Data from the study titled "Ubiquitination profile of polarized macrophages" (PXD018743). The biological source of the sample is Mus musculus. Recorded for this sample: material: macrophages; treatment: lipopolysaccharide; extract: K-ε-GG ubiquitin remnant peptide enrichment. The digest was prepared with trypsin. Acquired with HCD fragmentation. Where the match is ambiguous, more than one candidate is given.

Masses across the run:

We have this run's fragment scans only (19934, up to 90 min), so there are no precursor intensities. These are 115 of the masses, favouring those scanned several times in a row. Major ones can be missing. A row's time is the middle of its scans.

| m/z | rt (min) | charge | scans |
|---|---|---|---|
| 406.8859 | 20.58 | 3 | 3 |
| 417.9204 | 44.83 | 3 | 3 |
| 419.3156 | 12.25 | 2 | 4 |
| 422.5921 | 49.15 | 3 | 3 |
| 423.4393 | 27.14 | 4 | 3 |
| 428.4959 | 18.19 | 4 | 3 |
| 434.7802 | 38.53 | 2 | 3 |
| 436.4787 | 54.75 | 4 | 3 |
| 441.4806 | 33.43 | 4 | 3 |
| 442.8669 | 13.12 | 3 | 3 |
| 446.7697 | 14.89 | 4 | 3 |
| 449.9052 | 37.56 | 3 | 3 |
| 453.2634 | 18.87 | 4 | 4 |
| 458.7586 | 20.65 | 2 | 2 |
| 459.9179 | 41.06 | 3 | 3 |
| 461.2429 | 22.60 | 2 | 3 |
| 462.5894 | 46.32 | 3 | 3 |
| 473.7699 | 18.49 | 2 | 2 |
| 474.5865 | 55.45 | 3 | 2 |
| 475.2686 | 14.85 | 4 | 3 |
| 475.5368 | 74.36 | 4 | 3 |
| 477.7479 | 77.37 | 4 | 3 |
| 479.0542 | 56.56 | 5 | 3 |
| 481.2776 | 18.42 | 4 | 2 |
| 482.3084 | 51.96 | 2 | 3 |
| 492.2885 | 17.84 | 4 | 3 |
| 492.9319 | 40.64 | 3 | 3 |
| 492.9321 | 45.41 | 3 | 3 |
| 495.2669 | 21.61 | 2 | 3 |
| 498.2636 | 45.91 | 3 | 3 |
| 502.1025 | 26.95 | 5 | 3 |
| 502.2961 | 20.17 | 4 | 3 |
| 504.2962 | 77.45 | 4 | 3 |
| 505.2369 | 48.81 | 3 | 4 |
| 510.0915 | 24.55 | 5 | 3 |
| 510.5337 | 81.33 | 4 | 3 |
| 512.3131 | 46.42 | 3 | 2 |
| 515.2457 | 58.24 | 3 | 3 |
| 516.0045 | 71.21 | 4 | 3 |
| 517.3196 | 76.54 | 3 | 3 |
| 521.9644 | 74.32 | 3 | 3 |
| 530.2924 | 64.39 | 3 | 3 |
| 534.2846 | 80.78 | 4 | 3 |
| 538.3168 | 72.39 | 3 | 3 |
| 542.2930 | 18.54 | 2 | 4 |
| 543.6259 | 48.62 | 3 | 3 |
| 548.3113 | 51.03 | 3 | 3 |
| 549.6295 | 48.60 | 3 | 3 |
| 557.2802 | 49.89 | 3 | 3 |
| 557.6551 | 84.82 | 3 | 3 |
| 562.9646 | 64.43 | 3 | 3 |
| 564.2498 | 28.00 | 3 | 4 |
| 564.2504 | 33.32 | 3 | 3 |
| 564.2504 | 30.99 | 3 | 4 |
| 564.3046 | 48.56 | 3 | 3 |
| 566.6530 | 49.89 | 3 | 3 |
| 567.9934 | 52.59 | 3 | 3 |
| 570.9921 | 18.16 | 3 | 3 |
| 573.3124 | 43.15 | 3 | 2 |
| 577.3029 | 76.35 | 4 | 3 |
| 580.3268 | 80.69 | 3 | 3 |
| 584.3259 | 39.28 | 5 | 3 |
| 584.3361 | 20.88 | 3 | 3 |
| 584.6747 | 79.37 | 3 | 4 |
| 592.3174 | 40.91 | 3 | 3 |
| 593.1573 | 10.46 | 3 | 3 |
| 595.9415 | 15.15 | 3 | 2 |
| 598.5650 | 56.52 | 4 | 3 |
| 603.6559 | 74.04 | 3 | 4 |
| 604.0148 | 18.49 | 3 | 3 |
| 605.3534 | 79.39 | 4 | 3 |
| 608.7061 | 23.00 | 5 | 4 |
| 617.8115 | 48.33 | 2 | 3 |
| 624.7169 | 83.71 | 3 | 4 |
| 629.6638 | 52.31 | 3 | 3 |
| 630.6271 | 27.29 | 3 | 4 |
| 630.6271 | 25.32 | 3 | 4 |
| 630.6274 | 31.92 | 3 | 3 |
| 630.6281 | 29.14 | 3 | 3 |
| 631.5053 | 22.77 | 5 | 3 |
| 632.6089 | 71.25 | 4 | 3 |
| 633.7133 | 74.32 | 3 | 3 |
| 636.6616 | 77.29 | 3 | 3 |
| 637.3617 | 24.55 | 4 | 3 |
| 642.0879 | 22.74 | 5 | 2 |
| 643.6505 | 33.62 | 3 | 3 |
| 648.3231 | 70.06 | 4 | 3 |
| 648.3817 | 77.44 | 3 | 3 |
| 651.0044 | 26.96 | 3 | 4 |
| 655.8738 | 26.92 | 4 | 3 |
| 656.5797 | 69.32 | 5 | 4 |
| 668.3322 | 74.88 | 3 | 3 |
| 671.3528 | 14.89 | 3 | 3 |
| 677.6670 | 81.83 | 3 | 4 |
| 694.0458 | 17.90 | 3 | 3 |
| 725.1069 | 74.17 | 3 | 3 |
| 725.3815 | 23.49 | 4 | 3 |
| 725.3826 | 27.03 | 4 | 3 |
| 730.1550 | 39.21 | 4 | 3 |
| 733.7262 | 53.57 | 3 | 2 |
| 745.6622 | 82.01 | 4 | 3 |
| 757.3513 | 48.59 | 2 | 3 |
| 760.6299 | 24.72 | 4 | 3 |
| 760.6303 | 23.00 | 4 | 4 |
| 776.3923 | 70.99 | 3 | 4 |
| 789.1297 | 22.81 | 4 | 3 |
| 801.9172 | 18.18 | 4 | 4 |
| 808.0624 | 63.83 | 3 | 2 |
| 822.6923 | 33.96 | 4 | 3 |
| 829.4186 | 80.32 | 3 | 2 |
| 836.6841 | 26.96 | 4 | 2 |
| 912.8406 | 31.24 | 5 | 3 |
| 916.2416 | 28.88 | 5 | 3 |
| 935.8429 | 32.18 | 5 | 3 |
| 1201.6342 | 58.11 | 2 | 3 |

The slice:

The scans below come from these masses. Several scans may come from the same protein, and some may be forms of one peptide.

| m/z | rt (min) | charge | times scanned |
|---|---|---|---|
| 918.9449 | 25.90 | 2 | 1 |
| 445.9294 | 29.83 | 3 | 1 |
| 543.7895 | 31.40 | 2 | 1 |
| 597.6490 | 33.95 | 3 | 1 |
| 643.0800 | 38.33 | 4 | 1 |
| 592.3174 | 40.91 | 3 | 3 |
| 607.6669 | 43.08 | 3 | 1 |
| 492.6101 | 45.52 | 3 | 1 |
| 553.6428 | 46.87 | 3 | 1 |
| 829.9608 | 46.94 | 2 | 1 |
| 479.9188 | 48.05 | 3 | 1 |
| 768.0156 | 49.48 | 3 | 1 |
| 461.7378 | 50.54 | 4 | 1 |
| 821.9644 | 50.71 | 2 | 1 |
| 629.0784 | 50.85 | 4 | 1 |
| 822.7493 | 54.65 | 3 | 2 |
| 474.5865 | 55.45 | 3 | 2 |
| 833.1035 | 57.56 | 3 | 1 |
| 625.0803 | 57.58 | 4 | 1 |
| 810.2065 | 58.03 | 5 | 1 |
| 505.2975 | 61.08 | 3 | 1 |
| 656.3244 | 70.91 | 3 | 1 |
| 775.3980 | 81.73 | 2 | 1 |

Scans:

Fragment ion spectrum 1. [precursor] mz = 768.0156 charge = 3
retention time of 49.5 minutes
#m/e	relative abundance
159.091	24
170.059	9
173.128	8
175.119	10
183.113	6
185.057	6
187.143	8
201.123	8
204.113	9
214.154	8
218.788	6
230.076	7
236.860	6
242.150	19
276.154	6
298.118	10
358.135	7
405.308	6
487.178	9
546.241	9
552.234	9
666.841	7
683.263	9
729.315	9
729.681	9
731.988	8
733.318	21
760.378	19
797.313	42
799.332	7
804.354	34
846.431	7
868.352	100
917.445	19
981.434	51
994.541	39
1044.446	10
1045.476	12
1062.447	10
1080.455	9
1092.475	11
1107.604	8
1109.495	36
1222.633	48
Proposed peptide: DNQEK(+114.04)YSTIQIANMM(+15.99)EEK
Est. probability: 90%
Next best: DNQEK(+114.04)YSTIQIANM(+15.99)MEEK (5%)
The peaks do not settle the modification site.
From: Interferon activated gene 207 (Ifi207, E9Q3L4)
Annotation (first sequence):
  214.154 internal IQ-CO
  230.076 b(2)
  242.150 internal IQ
  276.154 y(2)
  358.135 b(3)
  487.178 b(4)
  546.241 y(9)-H2O^2
  552.234 y(4)
  729.315 b(5)
  733.318 y(6)-CH4SO
  797.313 y(6)
  804.354 y(7)-CH4SO
  868.352 y(7)
  981.434 y(8)
  1062.447 b(8)-H2O
  1080.455 b(8)
  1092.475 y(9)-NH3
  1109.495 y(9)

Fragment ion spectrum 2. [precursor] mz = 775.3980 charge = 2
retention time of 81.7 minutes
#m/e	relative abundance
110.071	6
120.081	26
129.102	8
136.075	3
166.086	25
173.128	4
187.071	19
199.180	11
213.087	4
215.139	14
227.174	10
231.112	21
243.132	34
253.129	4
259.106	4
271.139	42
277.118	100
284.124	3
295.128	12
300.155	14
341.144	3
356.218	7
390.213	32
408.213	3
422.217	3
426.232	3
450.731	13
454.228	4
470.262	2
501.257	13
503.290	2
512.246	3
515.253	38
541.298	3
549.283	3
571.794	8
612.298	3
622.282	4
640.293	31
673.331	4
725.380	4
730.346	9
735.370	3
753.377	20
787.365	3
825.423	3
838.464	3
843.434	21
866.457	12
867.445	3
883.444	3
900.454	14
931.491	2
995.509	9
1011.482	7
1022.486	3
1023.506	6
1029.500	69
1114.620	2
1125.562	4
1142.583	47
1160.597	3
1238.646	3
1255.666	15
Proposed peptide: FK(+114.04)PDAGLGELIEF
Est. probability: 99%
Next best: none
From: Interferon activated gene 207 (Ifi207, E9Q3L4)
Annotation:
  120.081 imm(F)
  166.086 y(1)
  187.071 internal DA
  199.180 internal LI-CO
  213.087 internal PD
  215.139 internal EL-CO
  227.174 internal LI
  243.132 internal EL
  277.118 y(2)-H2O
  284.124 internal PDA
  295.128 y(2)
  300.155 internal LGE
  341.144 internal PDAG
  356.218 internal ELI
  390.213 b(2)
  408.213 y(3)
  422.217 b(7)^2
  450.731 b(8)^2
  454.228 internal PDAGL
  503.290 y(4)-H2O
  515.253 b(9)^2
  571.794 b(10)^2
  673.331 b(5)
  730.346 b(6)
  825.423 b(7)-H2O
  843.434 b(7)
  900.454 b(8)
  1011.482 b(9)-H2O
  1029.500 b(9)
  1125.562 b(10)-NH3
  1142.583 b(10)
  1238.646 b(11)-NH3
  1255.666 b(11)

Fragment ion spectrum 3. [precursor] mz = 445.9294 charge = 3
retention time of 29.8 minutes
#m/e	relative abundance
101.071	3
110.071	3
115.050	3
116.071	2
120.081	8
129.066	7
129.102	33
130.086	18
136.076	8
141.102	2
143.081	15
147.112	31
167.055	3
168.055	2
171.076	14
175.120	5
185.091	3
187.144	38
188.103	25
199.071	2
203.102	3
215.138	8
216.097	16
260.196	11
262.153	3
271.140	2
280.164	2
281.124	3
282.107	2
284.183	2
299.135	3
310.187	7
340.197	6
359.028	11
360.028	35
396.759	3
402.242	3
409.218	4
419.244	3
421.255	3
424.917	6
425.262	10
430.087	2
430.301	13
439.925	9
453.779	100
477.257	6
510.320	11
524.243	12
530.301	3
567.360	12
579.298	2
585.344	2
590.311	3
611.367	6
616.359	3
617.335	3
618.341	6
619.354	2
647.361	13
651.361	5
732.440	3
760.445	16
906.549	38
Proposed peptide: NTTIPK(+114.04)HGIIK
Est. probability: 99%
Next best: none
From: Interferon activated gene 207 (Ifi207, E9Q3L4)
Annotation:
  110.071 imm(H)
  129.102 y(1)-H2O
  130.086 y(1)-NH3
  147.112 y(1)
  185.091 internal TT-H2O
  187.144 y(3)^2
  188.103 a(2)
  199.071 b(2)-NH3
  203.102 internal TT
  215.138 internal TI
  216.097 b(2)
  260.196 y(2)
  284.183 y(5)^2
  299.135 b(3)-H2O
  340.197 internal PK(+114.04)
  421.255 internal HGII
  430.301 y(4)
  439.925 prec-H2O^3
  453.779 y(7)^2
  477.257 internal PK(+114.04)H
  510.320 y(8)^2
  567.360 y(5)
  611.367 y(10)^2
  647.361 internal PK(+114.04)HGI
  760.445 internal PK(+114.04)HGII
  906.549 y(7)

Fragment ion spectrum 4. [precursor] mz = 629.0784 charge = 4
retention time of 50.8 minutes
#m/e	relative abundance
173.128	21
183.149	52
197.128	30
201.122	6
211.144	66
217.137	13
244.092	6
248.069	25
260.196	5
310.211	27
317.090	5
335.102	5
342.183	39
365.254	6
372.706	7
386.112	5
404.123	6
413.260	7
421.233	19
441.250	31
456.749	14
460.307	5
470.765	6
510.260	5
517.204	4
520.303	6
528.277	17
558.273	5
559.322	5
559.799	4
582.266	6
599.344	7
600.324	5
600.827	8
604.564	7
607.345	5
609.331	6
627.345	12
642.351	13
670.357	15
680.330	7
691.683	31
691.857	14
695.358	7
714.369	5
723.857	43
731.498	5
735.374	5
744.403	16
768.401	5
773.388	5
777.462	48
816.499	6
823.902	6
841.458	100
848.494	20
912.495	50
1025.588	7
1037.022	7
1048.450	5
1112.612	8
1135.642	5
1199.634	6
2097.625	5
Proposed peptide: VPLMPSK(+114.04)TVSC(+57.02)SSIAPHM(+15.99)SLIK
Est. probability: 99%
Next best: none
From: Interferon activated gene 207 (Ifi207, E9Q3L4)
Annotation:
  173.128 internal TV-CO
  183.149 internal PL-CO
  197.128 b(2)
  201.122 internal TV
  211.144 internal PL
  248.069 internal SC(+57.02)
  260.196 y(2)
  310.211 b(3)
  317.090 internal SC(+57.02)S-H2O
  335.102 internal SC(+57.02)S
  342.183 internal PLM
  372.706 y(6)^2
  421.233 y(7)^2
  441.250 b(4)
  456.749 y(8)^2
  460.307 y(4)
  528.277 internal PSK(+114.04)T
  582.266 internal PHM(+15.99)SL
  600.324 y(11)^2
  607.345 y(5)
  627.345 internal PSK(+114.04)TV
  680.330 y(12)^2
  691.683 y(18)^3
  691.857 y(13)-CH4SO^2
  723.857 y(13)^2
  744.403 y(6)
  768.401 internal PLMPSK(+114.04)
  773.388 y(14)^2
  777.462 y(7)-CH4SO
  823.902 y(15)^2
  841.458 y(7)
  848.494 y(8)-CH4SO
  912.495 y(8)
  1025.588 y(9)
  1037.022 y(18)^2
  1112.612 y(10)
  1135.642 y(11)-CH4SO
  1199.634 y(11)

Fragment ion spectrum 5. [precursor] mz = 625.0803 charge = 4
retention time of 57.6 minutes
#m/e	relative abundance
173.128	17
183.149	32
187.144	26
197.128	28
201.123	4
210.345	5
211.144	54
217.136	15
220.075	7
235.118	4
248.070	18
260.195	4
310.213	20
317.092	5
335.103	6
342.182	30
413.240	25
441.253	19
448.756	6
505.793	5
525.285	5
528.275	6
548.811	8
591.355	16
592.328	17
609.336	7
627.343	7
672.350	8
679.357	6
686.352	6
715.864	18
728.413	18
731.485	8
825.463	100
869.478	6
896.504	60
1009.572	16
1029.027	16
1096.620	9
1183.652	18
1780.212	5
Compared with scan 4, the neutral mass is about 15.99 Da lighter. Recurring here: that scan's b(2), b(3), b(4) and y(2). Moved by the same mass, divided by the ion's charge: that scan's y(5) to 591.355, y(6) to 728.413, y(7) to 825.463, y(7)^2 to 413.240, y(8) to 896.504.
Proposed peptide: VPLMPSK(+114.04)TVSC(+57.02)SSIAPHMSLIK
Est. probability: 99%
Next best: none
From: Interferon activated gene 207 (Ifi207, E9Q3L4)
Annotation:
  173.128 internal TV-CO
  183.149 internal PL-CO
  187.144 y(3)^2
  197.128 b(2)
  201.123 internal TV
  211.144 internal PL
  220.075 internal SC(+57.02)-CO
  235.118 internal PH
  248.070 internal SC(+57.02)
  260.195 y(2)
  310.213 b(3)
  317.092 internal SC(+57.02)S-H2O
  335.103 internal SC(+57.02)S
  342.182 internal PLM
  413.240 y(7)^2
  441.253 b(4)
  448.756 y(8)^2
  528.275 internal PSK(+114.04)T
  548.811 y(10)^2
  591.355 y(5)
  592.328 y(11)^2
  627.343 internal PSK(+114.04)TV
  672.350 y(12)^2
  679.357 internal PHMSLI
  686.352 y(18)^3
  715.864 y(13)^2
  728.413 y(6)
  825.463 y(7)
  896.504 y(8)
  1009.572 y(9)
  1029.027 y(18)^2
  1096.620 y(10)
  1183.652 y(11)

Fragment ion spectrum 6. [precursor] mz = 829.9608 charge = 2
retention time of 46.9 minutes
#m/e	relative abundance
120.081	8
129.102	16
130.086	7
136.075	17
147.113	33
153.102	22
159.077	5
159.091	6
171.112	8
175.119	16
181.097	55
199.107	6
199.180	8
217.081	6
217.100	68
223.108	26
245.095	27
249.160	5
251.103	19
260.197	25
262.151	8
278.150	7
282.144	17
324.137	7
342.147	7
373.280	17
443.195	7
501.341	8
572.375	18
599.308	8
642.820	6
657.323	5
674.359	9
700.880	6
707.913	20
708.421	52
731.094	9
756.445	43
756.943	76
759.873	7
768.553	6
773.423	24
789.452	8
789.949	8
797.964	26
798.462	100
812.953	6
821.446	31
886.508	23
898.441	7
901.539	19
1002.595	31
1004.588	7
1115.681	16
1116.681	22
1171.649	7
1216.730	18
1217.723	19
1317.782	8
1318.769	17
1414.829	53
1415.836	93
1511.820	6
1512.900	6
Proposed peptide: M(+15.99)PPTTLTSK(+114.04)AQLLK
Est. probability: 99%
Next best: none
From: Interferon activated gene 207 (Ifi207, E9Q3L4)
Annotation:
  129.102 y(1)-H2O
  130.086 y(1)-NH3
  147.113 y(1)
  181.097 b(2)-CH4SO
  217.100 a(2)
  245.095 b(2)
  260.197 y(2)
  278.150 b(3)-CH4SO
  324.137 b(3)-H2O
  342.147 b(3)
  373.280 y(3)
  443.195 b(4)
  501.341 y(4)
  572.375 y(5)
  657.323 b(6)
  707.913 y(12)^2
  756.445 y(13)^2
  756.943 y(13)^2+i
  797.964 prec-CH4SO^2
  821.446 prec-NH3^2
  901.539 y(7)
  1002.595 y(8)
  1115.681 y(9)
  1116.681 y(9)+i
  1216.730 y(10)
  1217.723 y(10)+i
  1317.782 y(11)
  1414.829 y(12)

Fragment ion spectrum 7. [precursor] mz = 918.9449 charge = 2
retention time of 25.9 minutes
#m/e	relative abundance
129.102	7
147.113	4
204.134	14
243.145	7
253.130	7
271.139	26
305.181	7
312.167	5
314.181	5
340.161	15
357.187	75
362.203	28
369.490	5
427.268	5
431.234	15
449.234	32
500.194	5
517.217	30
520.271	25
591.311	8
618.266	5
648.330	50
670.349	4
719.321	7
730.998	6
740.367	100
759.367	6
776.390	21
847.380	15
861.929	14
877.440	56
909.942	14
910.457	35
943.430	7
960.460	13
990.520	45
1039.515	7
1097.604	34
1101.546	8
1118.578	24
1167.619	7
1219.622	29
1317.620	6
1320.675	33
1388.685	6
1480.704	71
Proposed peptide: NK(+114.04)C(+57.02)TTQLTQGAASGTGK
Est. probability: 99%
Next best: none
From: Interferon activated gene 207 (Ifi207, E9Q3L4)
Annotation:
  129.102 y(1)-H2O
  147.113 y(1)
  204.134 y(2)
  305.181 y(3)
  340.161 b(2)-NH3
  357.187 b(2)
  362.203 y(4)
  449.234 y(5)
  500.194 b(3)-NH3
  517.217 b(3)
  520.271 y(6)
  591.311 y(7)
  618.266 b(4)
  648.330 y(8)
  719.321 b(5)
  759.367 y(9)-NH3
  776.390 y(9)
  847.380 b(6)
  861.929 y(16)^2
  877.440 y(10)
  909.942 prec-H2O^2
  943.430 b(7)-NH3
  960.460 b(7)
  990.520 y(11)
  1101.546 y(12)-NH3
  1118.578 y(12)
  1219.622 y(13)
  1317.620 b(11)
  1320.675 y(14)
  1480.704 y(15)

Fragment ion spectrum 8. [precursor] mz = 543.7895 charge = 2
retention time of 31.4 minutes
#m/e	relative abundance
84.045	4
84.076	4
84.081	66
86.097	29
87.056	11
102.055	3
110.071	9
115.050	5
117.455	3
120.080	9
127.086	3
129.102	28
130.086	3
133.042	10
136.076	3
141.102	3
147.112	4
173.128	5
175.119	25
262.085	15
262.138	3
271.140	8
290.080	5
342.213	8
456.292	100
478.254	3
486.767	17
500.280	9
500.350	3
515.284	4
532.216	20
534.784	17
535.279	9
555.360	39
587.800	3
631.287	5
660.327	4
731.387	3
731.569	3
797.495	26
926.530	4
Proposed peptide: C(+57.02)EK(+114.04)VPALR
Est. probability: 99%
Next best: none
From: Interferon activated gene 207 (Ifi207, E9Q3L4)
Annotation:
  84.045 imm(E-H2O)
  86.097 imm(L/I)
  102.055 imm(E)
  133.042 a(1)
  175.119 y(1)
  262.085 a(2)
  290.080 b(2)
  342.213 y(3)-NH3
  456.292 y(4)
  532.216 b(3)
  534.784 prec-H2O^2
  535.279 prec-NH3^2
  555.360 y(5)
  631.287 b(4)
  797.495 y(6)
  926.530 y(7)

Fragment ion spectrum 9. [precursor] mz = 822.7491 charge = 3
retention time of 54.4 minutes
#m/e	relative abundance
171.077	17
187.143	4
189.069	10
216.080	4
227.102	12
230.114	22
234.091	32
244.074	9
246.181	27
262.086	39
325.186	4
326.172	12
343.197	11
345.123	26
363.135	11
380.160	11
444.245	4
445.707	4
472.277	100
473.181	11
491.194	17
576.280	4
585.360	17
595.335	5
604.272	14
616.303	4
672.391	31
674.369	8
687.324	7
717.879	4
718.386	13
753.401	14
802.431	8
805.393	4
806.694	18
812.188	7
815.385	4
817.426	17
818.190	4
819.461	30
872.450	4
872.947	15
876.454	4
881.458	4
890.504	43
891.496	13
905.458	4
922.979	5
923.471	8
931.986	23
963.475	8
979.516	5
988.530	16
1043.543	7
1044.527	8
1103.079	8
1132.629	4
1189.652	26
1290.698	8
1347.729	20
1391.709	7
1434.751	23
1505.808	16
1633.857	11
Proposed peptide: C(+57.02)TTQLTQGAASGTGK(+114.04)AFSLPEVK
Est. probability: 99%
Next best: none
From: Interferon activated gene 207 (Ifi207, E9Q3L4)
Annotation:
  227.102 internal PE
  230.114 internal TQ
  234.091 a(2)
  244.074 b(2)-H2O
  246.181 y(2)
  262.086 b(2)
  325.186 internal TQL-H2O
  326.172 internal PEV
  343.197 internal TQL
  345.123 b(3)-H2O
  363.135 b(3)
  444.245 internal TTQL
  472.277 y(4)
  473.181 b(4)-H2O
  491.194 b(4)
  576.280 a(5)
  585.360 y(5)
  595.335 y(10)^2
  604.272 b(5)
  672.391 y(6)
  674.369 y(12)^2
  687.324 b(6)-H2O
  717.879 y(13)^2
  753.401 y(14)^2
  802.431 y(7)-NH3
  815.385 b(7)-H2O
  817.426 y(16)^2
  819.461 y(7)
  872.450 y(17)-H2O^2
  872.947 y(17)-NH3^2
  881.458 y(17)^2
  890.504 y(8)
  922.979 y(18)-H2O^2
  923.471 y(18)-NH3^2
  931.986 y(18)^2
  979.516 y(19)-H2O^2
  988.530 y(19)^2
  1043.543 y(20)-H2O^2
  1103.079 y(21)^2
  1132.629 y(9)
  1189.652 y(10)
  1290.698 y(11)
  1347.729 y(12)
  1434.751 y(13)
  1505.808 y(14)
  1633.857 y(16)

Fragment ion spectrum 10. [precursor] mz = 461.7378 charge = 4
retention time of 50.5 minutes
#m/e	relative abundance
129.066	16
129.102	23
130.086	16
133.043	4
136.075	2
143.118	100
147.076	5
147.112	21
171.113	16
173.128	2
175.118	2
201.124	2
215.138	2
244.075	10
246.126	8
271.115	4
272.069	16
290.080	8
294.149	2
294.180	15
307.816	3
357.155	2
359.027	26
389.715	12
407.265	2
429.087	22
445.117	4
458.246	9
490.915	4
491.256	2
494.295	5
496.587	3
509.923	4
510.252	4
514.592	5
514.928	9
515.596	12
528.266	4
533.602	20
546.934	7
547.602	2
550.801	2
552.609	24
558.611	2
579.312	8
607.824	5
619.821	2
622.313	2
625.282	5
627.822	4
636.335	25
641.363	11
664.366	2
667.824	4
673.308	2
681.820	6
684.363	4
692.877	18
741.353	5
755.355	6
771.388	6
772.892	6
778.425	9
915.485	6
Proposed peptide: GLEC(+57.02)INK(+114.04)HHFSLFK
Est. probability: 99%
Next best: none
From: Interferon activated gene 207 (Ifi207, E9Q3L4)
Annotation:
  129.102 y(1)-H2O
  130.086 y(1)-NH3
  133.043 imm(C(cam))
  143.118 a(2)
  147.112 y(1)
  171.113 b(2)
  173.128 internal SL-CO
  201.124 internal SL
  272.069 internal EC(+57.02)-H2O
  290.080 internal EC(+57.02)
  294.180 y(2)
  389.715 y(6)^2
  407.265 y(3)
  458.246 y(7)^2
  494.295 y(4)
  515.596 y(11)^3
  558.611 y(12)^3
  579.312 y(8)^2
  627.822 y(9)-NH3^2
  636.335 y(9)^2
  641.363 y(5)
  684.363 y(10)-NH3^2
  692.877 y(10)^2
  772.892 y(11)^2
  778.425 y(6)
  915.485 y(7)

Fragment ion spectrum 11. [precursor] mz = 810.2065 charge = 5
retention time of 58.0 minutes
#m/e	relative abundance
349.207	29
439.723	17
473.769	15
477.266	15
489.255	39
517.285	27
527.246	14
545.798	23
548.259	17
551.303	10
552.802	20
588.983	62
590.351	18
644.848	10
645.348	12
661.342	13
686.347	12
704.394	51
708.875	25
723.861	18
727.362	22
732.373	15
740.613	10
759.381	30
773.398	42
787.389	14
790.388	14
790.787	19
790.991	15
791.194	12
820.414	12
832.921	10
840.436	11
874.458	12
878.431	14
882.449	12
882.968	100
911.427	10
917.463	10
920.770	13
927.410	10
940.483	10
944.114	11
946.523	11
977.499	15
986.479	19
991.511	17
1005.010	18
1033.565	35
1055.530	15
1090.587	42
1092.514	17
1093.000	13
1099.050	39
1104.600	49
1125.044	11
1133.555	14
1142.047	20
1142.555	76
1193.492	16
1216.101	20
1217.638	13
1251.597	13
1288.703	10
Proposed peptide: VPSSIQDLHLPTQEAFSSTEDPHNQAIASK(+114.04)NLQTTK
Est. probability: 99%
Next best: none
From: Interferon activated gene 207 (Ifi207, E9Q3L4)
Annotation:
  349.207 y(3)
  473.769 y(7)^2
  477.266 y(4)
  489.255 b(9)^2
  517.285 y(8)^2
  527.246 internal PTQEA
  545.798 b(10)^2
  548.259 internal PHNQA
  552.802 y(9)^2
  588.983 y(15)^3
  590.351 y(5)
  644.848 b(12)^2
  645.348 b(12)^2+i
  661.342 internal PHNQAI
  704.394 y(6)
  708.875 b(13)^2
  727.362 b(7)
  773.398 b(14)^2
  790.388 y(35)^5
  840.436 b(8)
  874.458 y(15)-NH3^2
  882.449 b(16)^2
  882.968 y(15)^2
  917.463 b(17)-NH3^2
  940.483 y(16)^2
  944.114 b(26)^3
  946.523 y(7)
  977.499 b(9)
  986.479 y(26)^3
  1005.010 y(17)^2
  1033.565 y(8)
  1055.530 y(18)^2
  1090.587 b(10)
  1099.050 y(19)^2
  1104.600 y(9)
  1133.555 y(20)-H2O^2
  1142.047 b(21)^2
  1142.555 y(20)^2
  1216.101 y(21)^2
  1288.703 b(12)

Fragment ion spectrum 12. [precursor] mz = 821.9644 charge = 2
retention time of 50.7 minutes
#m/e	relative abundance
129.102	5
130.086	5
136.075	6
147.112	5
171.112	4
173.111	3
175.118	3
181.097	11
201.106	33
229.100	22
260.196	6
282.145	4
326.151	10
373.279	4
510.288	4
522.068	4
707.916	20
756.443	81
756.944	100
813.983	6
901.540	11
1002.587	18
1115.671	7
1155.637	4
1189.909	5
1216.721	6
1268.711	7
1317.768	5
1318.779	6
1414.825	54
Against scan 6, the neutral mass is about 15.99 Da lighter. Recurring here: scan 6's y(7), y(8), y(9), y(10), y(11), y(12), y(12)^2 and y(13)^2. Moved by the same mass: that scan's b(2) to 229.100, b(3) to 326.151.
Proposed peptide: MPPTTLTSK(+114.04)AQLLK
Est. probability: 99%
Next best: none
From: Interferon activated gene 207 (Ifi207, E9Q3L4)
Annotation:
  129.102 y(1)-H2O
  130.086 y(1)-NH3
  147.112 y(1)
  201.106 a(2)
  229.100 b(2)
  260.196 y(2)
  326.151 b(3)
  373.279 y(3)
  510.288 internal PPTTL
  707.916 y(12)^2
  756.443 y(13)^2
  756.944 y(13)^2+i
  901.540 y(7)
  1002.587 y(8)
  1115.671 y(9)
  1216.721 y(10)
  1317.768 y(11)
  1318.779 y(11)+i
  1414.825 y(12)

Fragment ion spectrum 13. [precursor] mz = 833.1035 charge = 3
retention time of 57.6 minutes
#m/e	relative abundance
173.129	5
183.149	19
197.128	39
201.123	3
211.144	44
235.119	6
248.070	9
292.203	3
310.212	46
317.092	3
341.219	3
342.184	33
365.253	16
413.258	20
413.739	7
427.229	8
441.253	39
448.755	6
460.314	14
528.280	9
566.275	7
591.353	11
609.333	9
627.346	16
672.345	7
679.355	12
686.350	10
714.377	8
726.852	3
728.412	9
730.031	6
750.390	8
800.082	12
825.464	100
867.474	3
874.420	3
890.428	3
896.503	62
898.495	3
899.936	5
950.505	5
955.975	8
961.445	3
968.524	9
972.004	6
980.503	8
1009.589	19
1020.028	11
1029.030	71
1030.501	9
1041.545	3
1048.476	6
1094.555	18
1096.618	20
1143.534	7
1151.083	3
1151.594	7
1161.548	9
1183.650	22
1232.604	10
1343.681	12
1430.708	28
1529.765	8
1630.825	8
The same neutral mass as scan 5, at another charge and at about the same time. The peaks in common include scan 5's y(7), y(8), y(8)^2, y(9), y(10), y(11), y(12)^2 and y(18)^2.
Proposed peptide: VPLMPSK(+114.04)TVSC(+57.02)SSIAPHMSLIK
Est. probability: 99%
Next best: none
From: Interferon activated gene 207 (Ifi207, E9Q3L4)
Annotation:
  173.129 internal TV-CO
  183.149 internal PL-CO
  197.128 b(2)
  201.123 internal TV
  211.144 internal PL
  235.119 internal PH
  248.070 internal SC(+57.02)
  292.203 b(3)-H2O
  310.212 b(3)
  342.184 internal PLM
  413.258 a(4)
  427.229 internal PSK(+114.04)
  441.253 b(4)
  448.755 y(8)^2
  460.314 y(4)
  528.280 internal PSK(+114.04)T
  566.275 internal PHMSL
  591.353 y(5)
  627.346 internal PSK(+114.04)TV
  672.345 y(12)^2
  679.355 internal PHMSLI
  714.377 internal PSK(+114.04)TVS
  728.412 y(6)
  730.031 y(19)^3
  800.082 y(21)^3
  825.464 y(7)
  867.474 b(7)
  896.503 y(8)
  950.505 b(8)-H2O
  968.524 b(8)
  980.503 y(17)^2
  1009.589 y(9)
  1020.028 y(18)-H2O^2
  1029.030 y(18)^2
  1094.555 y(19)^2
  1096.618 y(10)
  1151.083 y(20)^2
  1151.594 y(20)^2+i
  1183.650 y(11)
  1343.681 y(12)
  1430.708 y(13)
  1630.825 y(15)

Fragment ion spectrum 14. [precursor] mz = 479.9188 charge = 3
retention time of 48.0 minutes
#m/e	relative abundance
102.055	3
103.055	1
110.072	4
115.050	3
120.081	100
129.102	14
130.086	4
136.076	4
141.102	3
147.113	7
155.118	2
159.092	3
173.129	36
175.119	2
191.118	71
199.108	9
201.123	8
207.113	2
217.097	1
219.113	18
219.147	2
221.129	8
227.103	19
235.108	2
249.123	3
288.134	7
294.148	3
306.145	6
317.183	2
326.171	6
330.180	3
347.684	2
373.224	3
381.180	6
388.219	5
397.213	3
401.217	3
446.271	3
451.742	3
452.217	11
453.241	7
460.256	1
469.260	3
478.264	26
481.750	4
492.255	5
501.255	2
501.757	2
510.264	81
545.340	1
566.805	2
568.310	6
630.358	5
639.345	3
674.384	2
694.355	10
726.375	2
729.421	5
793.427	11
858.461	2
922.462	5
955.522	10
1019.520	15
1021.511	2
Proposed peptide: AFSLPEVK(+114.04)ASM(+15.99)K
Est. probability: 99%
Next best: none
From: Interferon activated gene 207 (Ifi207, E9Q3L4)
Annotation:
  102.055 imm(E)
  120.081 imm(F)
  129.102 y(1)-H2O
  130.086 y(1)-NH3
  147.113 y(1)
  173.129 internal SL-CO
  191.118 a(2)
  199.108 internal PE-CO
  201.123 internal SL
  207.113 internal FS-CO
  217.097 internal FS-H2O
  219.113 b(2)
  227.103 internal PE
  235.108 internal FS
  288.134 b(3)-H2O
  294.148 y(2)
  306.145 b(3)
  317.183 y(3)-CH4SO
  326.171 internal PEV
  347.684 y(5)^2
  381.180 y(3)
  388.219 y(4)-CH4SO
  397.213 y(6)^2
  401.217 b(4)-H2O
  452.217 y(4)
  478.264 y(8)-CH4SO^2
  501.255 y(8)-H2O^2
  501.757 y(8)-H2O^2+i
  510.264 y(8)^2
  566.805 y(9)^2
  568.310 internal PEVK(+114.04)
  630.358 y(5)-CH4SO
  639.345 internal PEVK(+114.04)A
  694.355 y(5)
  726.375 b(7)-H2O
  729.421 y(6)-CH4SO
  793.427 y(6)
  922.462 y(7)
  955.522 y(8)-CH4SO
  1019.520 y(8)

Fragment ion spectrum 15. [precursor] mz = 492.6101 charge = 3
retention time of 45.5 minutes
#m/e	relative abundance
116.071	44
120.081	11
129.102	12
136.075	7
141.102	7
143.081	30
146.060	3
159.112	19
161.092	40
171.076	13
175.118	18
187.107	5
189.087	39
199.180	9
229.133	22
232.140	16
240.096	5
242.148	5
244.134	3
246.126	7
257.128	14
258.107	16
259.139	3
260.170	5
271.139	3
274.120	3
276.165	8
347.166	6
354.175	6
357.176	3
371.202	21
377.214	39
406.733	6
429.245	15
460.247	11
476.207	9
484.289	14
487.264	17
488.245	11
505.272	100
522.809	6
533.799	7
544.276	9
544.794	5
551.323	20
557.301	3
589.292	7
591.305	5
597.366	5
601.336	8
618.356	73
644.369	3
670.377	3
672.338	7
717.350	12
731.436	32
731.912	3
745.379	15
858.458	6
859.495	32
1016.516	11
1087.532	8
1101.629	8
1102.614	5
Proposed peptide: STSVK(+114.04)QILQTTR
Est. probability: 99%
Next best: none
From: Interferon activated gene 207 (Ifi207, E9Q3L4)
Annotation:
  159.112 internal SV-CO
  161.092 a(2)
  171.076 b(2)-H2O
  175.118 y(1)
  187.107 internal SV
  189.087 b(2)
  242.148 internal QI
  244.134 y(4)-H2O^2
  258.107 b(3)-H2O
  259.139 y(2)-NH3
  276.165 y(2)
  357.176 b(4)-H2O
  371.202 internal K(+114.04)Q
  377.214 y(3)
  429.245 internal SVK(+114.04)
  484.289 internal K(+114.04)QI
  487.264 y(4)-H2O
  488.245 y(4)-NH3
  505.272 y(4)
  551.323 y(8)^2
  557.301 internal SVK(+114.04)Q
  597.366 internal K(+114.04)QIL
  601.336 y(5)-NH3
  618.356 y(5)
  644.369 y(10)^2
  731.436 y(6)
  745.379 b(6)
  858.458 b(7)
  859.495 y(7)
  1101.629 y(8)

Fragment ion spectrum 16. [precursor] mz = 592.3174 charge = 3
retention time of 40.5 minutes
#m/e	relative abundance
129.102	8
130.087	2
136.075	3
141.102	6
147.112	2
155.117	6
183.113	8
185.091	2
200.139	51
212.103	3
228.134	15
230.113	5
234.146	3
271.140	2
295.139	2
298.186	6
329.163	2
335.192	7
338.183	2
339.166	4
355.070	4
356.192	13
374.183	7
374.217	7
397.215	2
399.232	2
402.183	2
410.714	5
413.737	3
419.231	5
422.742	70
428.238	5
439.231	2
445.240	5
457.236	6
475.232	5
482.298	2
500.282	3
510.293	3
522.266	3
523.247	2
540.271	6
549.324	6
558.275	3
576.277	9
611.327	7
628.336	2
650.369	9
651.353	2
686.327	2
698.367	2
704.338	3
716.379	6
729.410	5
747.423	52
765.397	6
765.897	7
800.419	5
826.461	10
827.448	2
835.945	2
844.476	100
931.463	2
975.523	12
Proposed peptide: NLQTTK(+114.04)MPPTTLTSK
Est. probability: 99%
Next best: none
From: Interferon activated gene 207 (Ifi207, E9Q3L4)
Annotation:
  129.102 y(1)-H2O
  130.087 y(1)-NH3
  147.112 y(1)
  200.139 a(2)
  212.103 internal QT-H2O
  228.134 b(2)
  230.113 internal QT
  234.146 y(2)
  335.192 y(3)
  338.183 b(3)-H2O
  339.166 b(3)-NH3
  356.192 b(3)
  374.183 internal K(+114.04)M
  374.217 y(7)^2
  413.737 y(8)-H2O^2
  422.742 y(8)^2
  439.231 b(4)-H2O
  445.240 internal TTK(+114.04)
  457.236 b(4)
  475.232 internal TK(+114.04)M
  510.293 internal PPTTL
  540.271 b(5)-H2O
  549.324 y(5)
  576.277 internal TTK(+114.04)M
  650.369 y(6)
  729.410 y(7)-H2O
  747.423 y(7)
  765.397 y(13)-H2O^2
  765.897 y(13)-NH3^2
  800.419 b(6)
  826.461 y(8)-H2O
  827.448 y(8)-NH3
  844.476 y(8)
  931.463 b(7)
  975.523 y(9)

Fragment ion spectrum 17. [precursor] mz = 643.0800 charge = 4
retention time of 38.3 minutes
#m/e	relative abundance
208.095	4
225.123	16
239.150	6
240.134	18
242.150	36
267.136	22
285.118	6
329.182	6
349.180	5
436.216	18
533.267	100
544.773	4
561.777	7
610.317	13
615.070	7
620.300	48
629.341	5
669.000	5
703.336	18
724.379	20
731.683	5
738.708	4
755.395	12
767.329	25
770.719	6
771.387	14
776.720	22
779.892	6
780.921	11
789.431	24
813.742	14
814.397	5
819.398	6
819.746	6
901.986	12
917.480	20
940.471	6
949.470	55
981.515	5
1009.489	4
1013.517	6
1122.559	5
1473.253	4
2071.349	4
Proposed peptide: LQSSQKPLEAHLDLK(+114.04)M(+15.99)SPSSSR
Est. probability: 99%
Next best: none
From: Interferon activated gene 207 (Ifi207, E9Q3L4)
Annotation:
  225.123 b(2)-NH3
  242.150 b(2)
  267.136 y(5)^2
  329.182 b(3)
  349.180 y(3)
  436.216 y(4)
  533.267 y(5)
  561.777 y(9)^2
  610.317 b(11)^2
  620.300 y(6)
  703.336 y(7)-CH4SO
  724.379 b(13)^2
  767.329 y(7)
  771.387 y(13)-NH3^2
  776.720 y(20)^3
  779.892 y(13)^2
  780.921 b(14)^2
  819.398 y(21)^3
  901.986 b(15)^2
  940.471 y(16)-H2O^2
  949.470 y(16)^2
  981.515 y(17)-CH4SO^2
  1009.489 y(8)
  1013.517 y(17)^2
  1122.559 y(9)

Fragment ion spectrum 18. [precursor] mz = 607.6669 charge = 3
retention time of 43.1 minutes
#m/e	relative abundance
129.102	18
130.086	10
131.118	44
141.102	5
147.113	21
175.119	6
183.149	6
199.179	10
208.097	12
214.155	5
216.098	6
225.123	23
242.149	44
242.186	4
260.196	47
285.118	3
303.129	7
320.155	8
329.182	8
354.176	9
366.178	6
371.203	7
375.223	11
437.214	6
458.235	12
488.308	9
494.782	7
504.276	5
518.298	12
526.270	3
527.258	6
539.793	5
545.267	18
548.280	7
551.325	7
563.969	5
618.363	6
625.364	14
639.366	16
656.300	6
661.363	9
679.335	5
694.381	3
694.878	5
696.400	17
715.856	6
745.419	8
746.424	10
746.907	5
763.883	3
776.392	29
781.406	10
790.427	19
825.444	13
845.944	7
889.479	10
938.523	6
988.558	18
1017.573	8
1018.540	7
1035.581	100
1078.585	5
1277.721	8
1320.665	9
Compared with scan 17, the neutral mass is about 748.31 Da lighter. The peaks in common include that scan's b(2) and b(3). Moved by the same mass, divided by the ion's charge: that scan's y(17)^2 to 639.366 (y(10)^2 here).
Proposed peptide: LQSSQK(+114.04)PLEAHLDLK
Est. probability: 99%
Next best: none
From: Interferon activated gene 207 (Ifi207, E9Q3L4)
Annotation:
  129.102 y(1)-H2O
  130.086 y(1)-NH3
  147.113 y(1)
  214.155 a(2)
  216.098 internal QS
  225.123 b(2)-NH3
  242.149 b(2)
  242.186 y(2)-H2O
  260.196 y(2)
  285.118 internal QSS-H2O
  303.129 internal QSS
  329.182 b(3)
  366.178 internal HLD
  371.203 internal QK(+114.04)
  375.223 y(3)
  437.214 internal AHLD
  458.235 internal SQK(+114.04)
  488.308 y(4)
  518.298 y(9)^2
  545.267 internal SSQK(+114.04)
  548.280 internal PLEAH
  625.364 y(5)
  639.366 y(10)^2
  661.363 internal PLEAHL
  694.381 y(11)-H2O^2
  694.878 y(11)-NH3^2
  696.400 y(6)
  746.907 y(12)^2
  781.406 b(13)^2
  790.427 y(13)^2
  825.444 y(7)
  845.944 y(14)-NH3^2
  938.523 y(8)
  1017.573 y(9)-H2O
  1018.540 y(9)-NH3
  1035.581 y(9)
  1277.721 y(10)

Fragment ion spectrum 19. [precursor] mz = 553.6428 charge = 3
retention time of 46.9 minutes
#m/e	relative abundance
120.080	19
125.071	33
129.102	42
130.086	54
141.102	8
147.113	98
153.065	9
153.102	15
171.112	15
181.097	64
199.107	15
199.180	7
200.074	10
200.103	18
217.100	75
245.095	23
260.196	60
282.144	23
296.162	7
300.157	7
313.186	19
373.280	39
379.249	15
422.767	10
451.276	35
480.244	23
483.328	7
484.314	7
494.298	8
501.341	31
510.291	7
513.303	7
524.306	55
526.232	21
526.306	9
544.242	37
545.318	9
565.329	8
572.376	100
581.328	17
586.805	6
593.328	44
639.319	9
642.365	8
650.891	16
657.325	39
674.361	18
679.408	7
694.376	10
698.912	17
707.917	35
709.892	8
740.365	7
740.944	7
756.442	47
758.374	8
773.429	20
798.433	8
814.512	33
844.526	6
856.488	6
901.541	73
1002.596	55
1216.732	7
Same neutral mass as scan 6, at another charge and at about the same time. Recurring here: scan 6's y(3), y(4), y(5), y(7), y(8), y(10), y(12)^2 and y(13)^2.
Proposed peptide: M(+15.99)PPTTLTSK(+114.04)AQLLK
Est. probability: 99%
Next best: none
From: Interferon activated gene 207 (Ifi207, E9Q3L4)
Annotation:
  129.102 y(1)-H2O
  130.086 y(1)-NH3
  147.113 y(1)
  171.112 internal PT-CO
  181.097 b(2)-CH4SO
  199.107 internal PT
  200.103 internal AQ
  217.100 a(2)
  245.095 b(2)
  260.196 y(2)
  282.144 internal PTT-H2O
  296.162 internal PPT
  300.157 internal PTT
  313.186 internal AQL
  373.280 y(3)
  451.276 y(7)^2
  480.244 b(5)-CH4SO
  483.328 y(4)-H2O
  484.314 y(4)-NH3
  501.341 y(4)
  510.291 internal PPTTL
  526.232 b(5)-H2O
  544.242 b(5)
  572.376 y(5)
  593.328 b(6)-CH4SO
  639.319 b(6)-H2O
  657.325 b(6)
  694.376 b(7)-CH4SO
  698.912 y(12)-H2O^2
  707.917 y(12)^2
  740.365 b(7)-H2O
  756.442 y(13)^2
  758.374 b(7)
  814.512 y(6)
  901.541 y(7)
  1002.596 y(8)
  1216.732 y(10)

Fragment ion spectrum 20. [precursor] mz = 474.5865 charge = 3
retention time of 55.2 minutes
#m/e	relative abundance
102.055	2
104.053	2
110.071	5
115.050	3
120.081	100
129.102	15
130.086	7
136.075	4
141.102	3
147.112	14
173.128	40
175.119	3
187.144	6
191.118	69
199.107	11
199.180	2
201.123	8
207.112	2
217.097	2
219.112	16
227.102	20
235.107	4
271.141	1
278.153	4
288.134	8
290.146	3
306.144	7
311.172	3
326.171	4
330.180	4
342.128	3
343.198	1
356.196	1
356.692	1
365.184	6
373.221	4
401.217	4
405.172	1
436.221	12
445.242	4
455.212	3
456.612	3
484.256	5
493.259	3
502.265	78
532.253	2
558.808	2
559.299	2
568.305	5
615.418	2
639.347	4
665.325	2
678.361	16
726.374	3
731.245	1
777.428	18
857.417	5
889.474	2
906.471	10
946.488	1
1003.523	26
Against scan 14, this peptide measures about 16.00 Da lighter. Recurring here: that scan's b(2), b(3) and y(1). Shifted by that mass: scan 14's y(2) to 278.153, y(3) to 365.184, y(4) to 436.221, y(5) to 678.361, y(6) to 777.428.
Proposed peptide: AFSLPEVK(+114.04)ASMK
Est. probability: 99%
Next best: none
From: Interferon activated gene 207 (Ifi207, E9Q3L4)
Annotation:
  102.055 imm(E)
  104.053 imm(M)
  120.081 imm(F)
  129.102 y(1)-H2O
  130.086 y(1)-NH3
  147.112 y(1)
  173.128 internal SL-CO
  191.118 a(2)
  199.107 internal PE-CO
  201.123 internal SL
  207.112 internal FS-CO
  217.097 internal FS-H2O
  219.112 b(2)
  227.102 internal PE
  235.107 internal FS
  278.153 y(2)
  288.134 b(3)-H2O
  306.144 b(3)
  326.171 internal PEV
  365.184 y(3)
  401.217 b(4)-H2O
  436.221 y(4)
  445.242 internal FSLP
  493.259 y(8)-H2O^2
  502.265 y(8)^2
  532.253 internal K(+114.04)ASM
  558.808 y(9)^2
  568.305 internal PEVK(+114.04)
  639.347 internal PEVK(+114.04)A
  678.361 y(5)
  726.374 internal PEVK(+114.04)AS
  777.428 y(6)
  906.471 y(7)
  1003.523 y(8)

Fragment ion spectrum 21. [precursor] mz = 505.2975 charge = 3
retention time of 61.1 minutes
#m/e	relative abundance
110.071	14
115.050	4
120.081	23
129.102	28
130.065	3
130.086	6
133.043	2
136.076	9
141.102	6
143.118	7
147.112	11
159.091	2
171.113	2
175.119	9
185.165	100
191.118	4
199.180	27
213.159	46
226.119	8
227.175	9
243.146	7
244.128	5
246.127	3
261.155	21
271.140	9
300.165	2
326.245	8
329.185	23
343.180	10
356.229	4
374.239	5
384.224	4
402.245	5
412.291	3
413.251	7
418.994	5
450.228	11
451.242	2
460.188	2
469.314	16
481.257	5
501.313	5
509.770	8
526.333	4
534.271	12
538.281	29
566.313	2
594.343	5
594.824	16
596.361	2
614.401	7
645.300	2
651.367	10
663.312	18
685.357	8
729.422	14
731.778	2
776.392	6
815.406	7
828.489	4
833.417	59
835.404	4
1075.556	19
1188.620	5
Proposed peptide: IVLLK(+114.04)GLEC(+57.02)INK
Est. probability: 99%
Next best: none
From: Interferon activated gene 207 (Ifi207, E9Q3L4)
Annotation:
  129.102 y(1)-H2O
  130.086 y(1)-NH3
  133.043 imm(C(cam))
  143.118 internal GL-CO
  147.112 y(1)
  171.113 internal GL
  185.165 a(2)
  199.180 internal LL-CO
  213.159 b(2)
  227.175 internal LL
  243.146 y(2)-H2O
  244.128 y(2)-NH3
  261.155 y(2)
  300.165 internal K(+114.04)G
  326.245 b(3)
  356.229 y(3)-H2O
  374.239 y(3)
  413.251 internal LK(+114.04)G
  460.188 internal GLEC(+57.02)
  469.314 internal LLK(+114.04)
  526.333 internal LLK(+114.04)G
  534.271 y(4)
  538.281 y(8)^2
  594.824 y(9)^2
  645.300 y(5)-H2O
  651.367 y(10)^2
  663.312 y(5)
  776.392 y(6)
  815.406 y(7)-H2O
  833.417 y(7)
  1075.556 y(8)

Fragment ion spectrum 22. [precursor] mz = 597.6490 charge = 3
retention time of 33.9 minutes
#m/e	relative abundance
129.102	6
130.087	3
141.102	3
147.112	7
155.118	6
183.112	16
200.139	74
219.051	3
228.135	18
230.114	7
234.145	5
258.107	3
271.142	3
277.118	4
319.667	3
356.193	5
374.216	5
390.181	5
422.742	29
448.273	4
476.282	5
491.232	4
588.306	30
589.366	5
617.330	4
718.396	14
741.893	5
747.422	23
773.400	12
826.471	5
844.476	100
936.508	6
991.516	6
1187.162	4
Compared with scan 16, the neutral mass is about 15.99 Da heavier. Shared peaks include that scan's b(2), b(3), y(1), y(2), y(7), y(7)^2, y(8) and y(8)^2. Moved by the same mass: that scan's y(9) to 991.516.
Proposed peptide: NLQTTK(+114.04)M(+15.99)PPTTLTSK
Est. probability: 99%
Next best: none
From: Interferon activated gene 207 (Ifi207, E9Q3L4)
Annotation:
  129.102 y(1)-H2O
  130.087 y(1)-NH3
  147.112 y(1)
  200.139 a(2)
  228.135 b(2)
  230.114 internal QT
  234.145 y(2)
  356.193 b(3)
  374.216 y(7)^2
  390.181 internal K(+114.04)M(+15.99)
  422.742 y(8)^2
  448.273 y(4)
  491.232 internal TK(+114.04)M(+15.99)
  617.330 y(10)^2
  747.422 y(7)
  773.400 y(13)-H2O^2
  826.471 y(8)-H2O
  844.476 y(8)
  991.516 y(9)

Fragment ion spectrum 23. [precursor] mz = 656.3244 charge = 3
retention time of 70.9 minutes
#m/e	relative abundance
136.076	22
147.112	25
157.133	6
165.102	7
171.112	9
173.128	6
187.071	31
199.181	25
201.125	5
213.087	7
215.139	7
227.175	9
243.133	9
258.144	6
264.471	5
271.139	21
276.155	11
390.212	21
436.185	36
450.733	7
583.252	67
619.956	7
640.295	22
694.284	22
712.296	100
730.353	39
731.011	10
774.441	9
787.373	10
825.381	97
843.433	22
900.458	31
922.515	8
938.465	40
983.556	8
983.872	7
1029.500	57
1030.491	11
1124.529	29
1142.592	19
Relative to scan 2, this peptide measures about 417.17 Da heavier. Shared peaks include scan 2's b(2), b(6), b(7), b(8), b(8)^2, b(9) and b(10). Moved by the same mass: scan 2's y(1) to 583.252 (y(4) here), y(2) to 712.296 (y(5) here), y(3) to 825.381 (y(6) here).
Proposed peptide: FK(+114.04)PDAGLGELIEFC(+57.02)EK
Est. probability: 99%
Next best: none
From: Interferon activated gene 207 (Ifi207, E9Q3L4)
Annotation:
  147.112 y(1)
  171.112 internal GL
  187.071 internal DA
  199.181 internal LI-CO
  213.087 internal PD
  215.139 internal EL-CO
  227.175 internal LI
  243.133 internal EL
  258.144 y(2)-H2O
  276.155 y(2)
  390.212 b(2)
  436.185 y(3)
  450.733 b(8)^2
  583.252 y(4)
  694.284 y(5)-H2O
  712.296 y(5)
  730.353 b(6)
  825.381 y(6)
  843.433 b(7)
  900.458 b(8)
  938.465 y(7)
  1029.500 b(9)
  1124.529 y(9)
  1142.592 b(10)

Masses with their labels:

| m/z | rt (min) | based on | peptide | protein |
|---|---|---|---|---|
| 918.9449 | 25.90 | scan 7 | NK(+114.04)C(+57.02)TTQLTQGAASGTGK | Ifi207 |
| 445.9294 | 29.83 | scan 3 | NTTIPK(+114.04)HGIIK | Ifi207 |
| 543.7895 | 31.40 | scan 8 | C(+57.02)EK(+114.04)VPALR | Ifi207 |
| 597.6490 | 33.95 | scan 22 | NLQTTK(+114.04)M(+15.99)PPTTLTSK | Ifi207 |
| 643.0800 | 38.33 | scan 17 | LQSSQKPLEAHLDLK(+114.04)M(+15.99)SPSSSR | Ifi207 |
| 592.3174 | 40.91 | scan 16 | NLQTTK(+114.04)MPPTTLTSK | Ifi207 |
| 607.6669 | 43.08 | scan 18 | LQSSQK(+114.04)PLEAHLDLK | Ifi207 |
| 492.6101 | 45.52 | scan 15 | STSVK(+114.04)QILQTTR | Ifi207 |
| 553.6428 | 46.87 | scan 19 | M(+15.99)PPTTLTSK(+114.04)AQLLK | Ifi207 |
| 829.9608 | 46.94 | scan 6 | M(+15.99)PPTTLTSK(+114.04)AQLLK | Ifi207 |
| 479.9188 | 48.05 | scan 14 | AFSLPEVK(+114.04)ASM(+15.99)K | Ifi207 |
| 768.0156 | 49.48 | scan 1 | DNQEK(+114.04)YSTIQIANMM(+15.99)EEK (site uncertain) | Ifi207 |
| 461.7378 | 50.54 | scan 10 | GLEC(+57.02)INK(+114.04)HHFSLFK | Ifi207 |
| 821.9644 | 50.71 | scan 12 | MPPTTLTSK(+114.04)AQLLK | Ifi207 |
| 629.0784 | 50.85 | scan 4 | VPLMPSK(+114.04)TVSC(+57.02)SSIAPHM(+15.99)SLIK | Ifi207 |
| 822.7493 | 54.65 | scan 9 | C(+57.02)TTQLTQGAASGTGK(+114.04)AFSLPEVK | Ifi207 |
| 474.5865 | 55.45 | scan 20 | AFSLPEVK(+114.04)ASMK | Ifi207 |
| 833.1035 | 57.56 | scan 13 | VPLMPSK(+114.04)TVSC(+57.02)SSIAPHMSLIK | Ifi207 |
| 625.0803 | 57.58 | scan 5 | VPLMPSK(+114.04)TVSC(+57.02)SSIAPHMSLIK | Ifi207 |
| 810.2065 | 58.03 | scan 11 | VPSSIQDLHLPTQEAFSSTEDPHNQAIASK(+114.04)NLQTTK | Ifi207 |
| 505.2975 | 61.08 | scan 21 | IVLLK(+114.04)GLEC(+57.02)INK | Ifi207 |
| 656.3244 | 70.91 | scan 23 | FK(+114.04)PDAGLGELIEFC(+57.02)EK | Ifi207 |
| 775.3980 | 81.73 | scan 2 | FK(+114.04)PDAGLGELIEF | Ifi207 |

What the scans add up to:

- Scans 1, 2, 3, 4, 5, 6, 7, 8, 9, 10, 11, 12, 13, 14, 15, 16, 17, 18, 19, 20, 21, 22 and 23: 17 peptides of Interferon activated gene 207 (Ifi207, E9Q3L4). These scans cover residues 8-26, 38-76, 221-231, 270-291, 337-408, 431-442 and 529-557 of its 978 residues.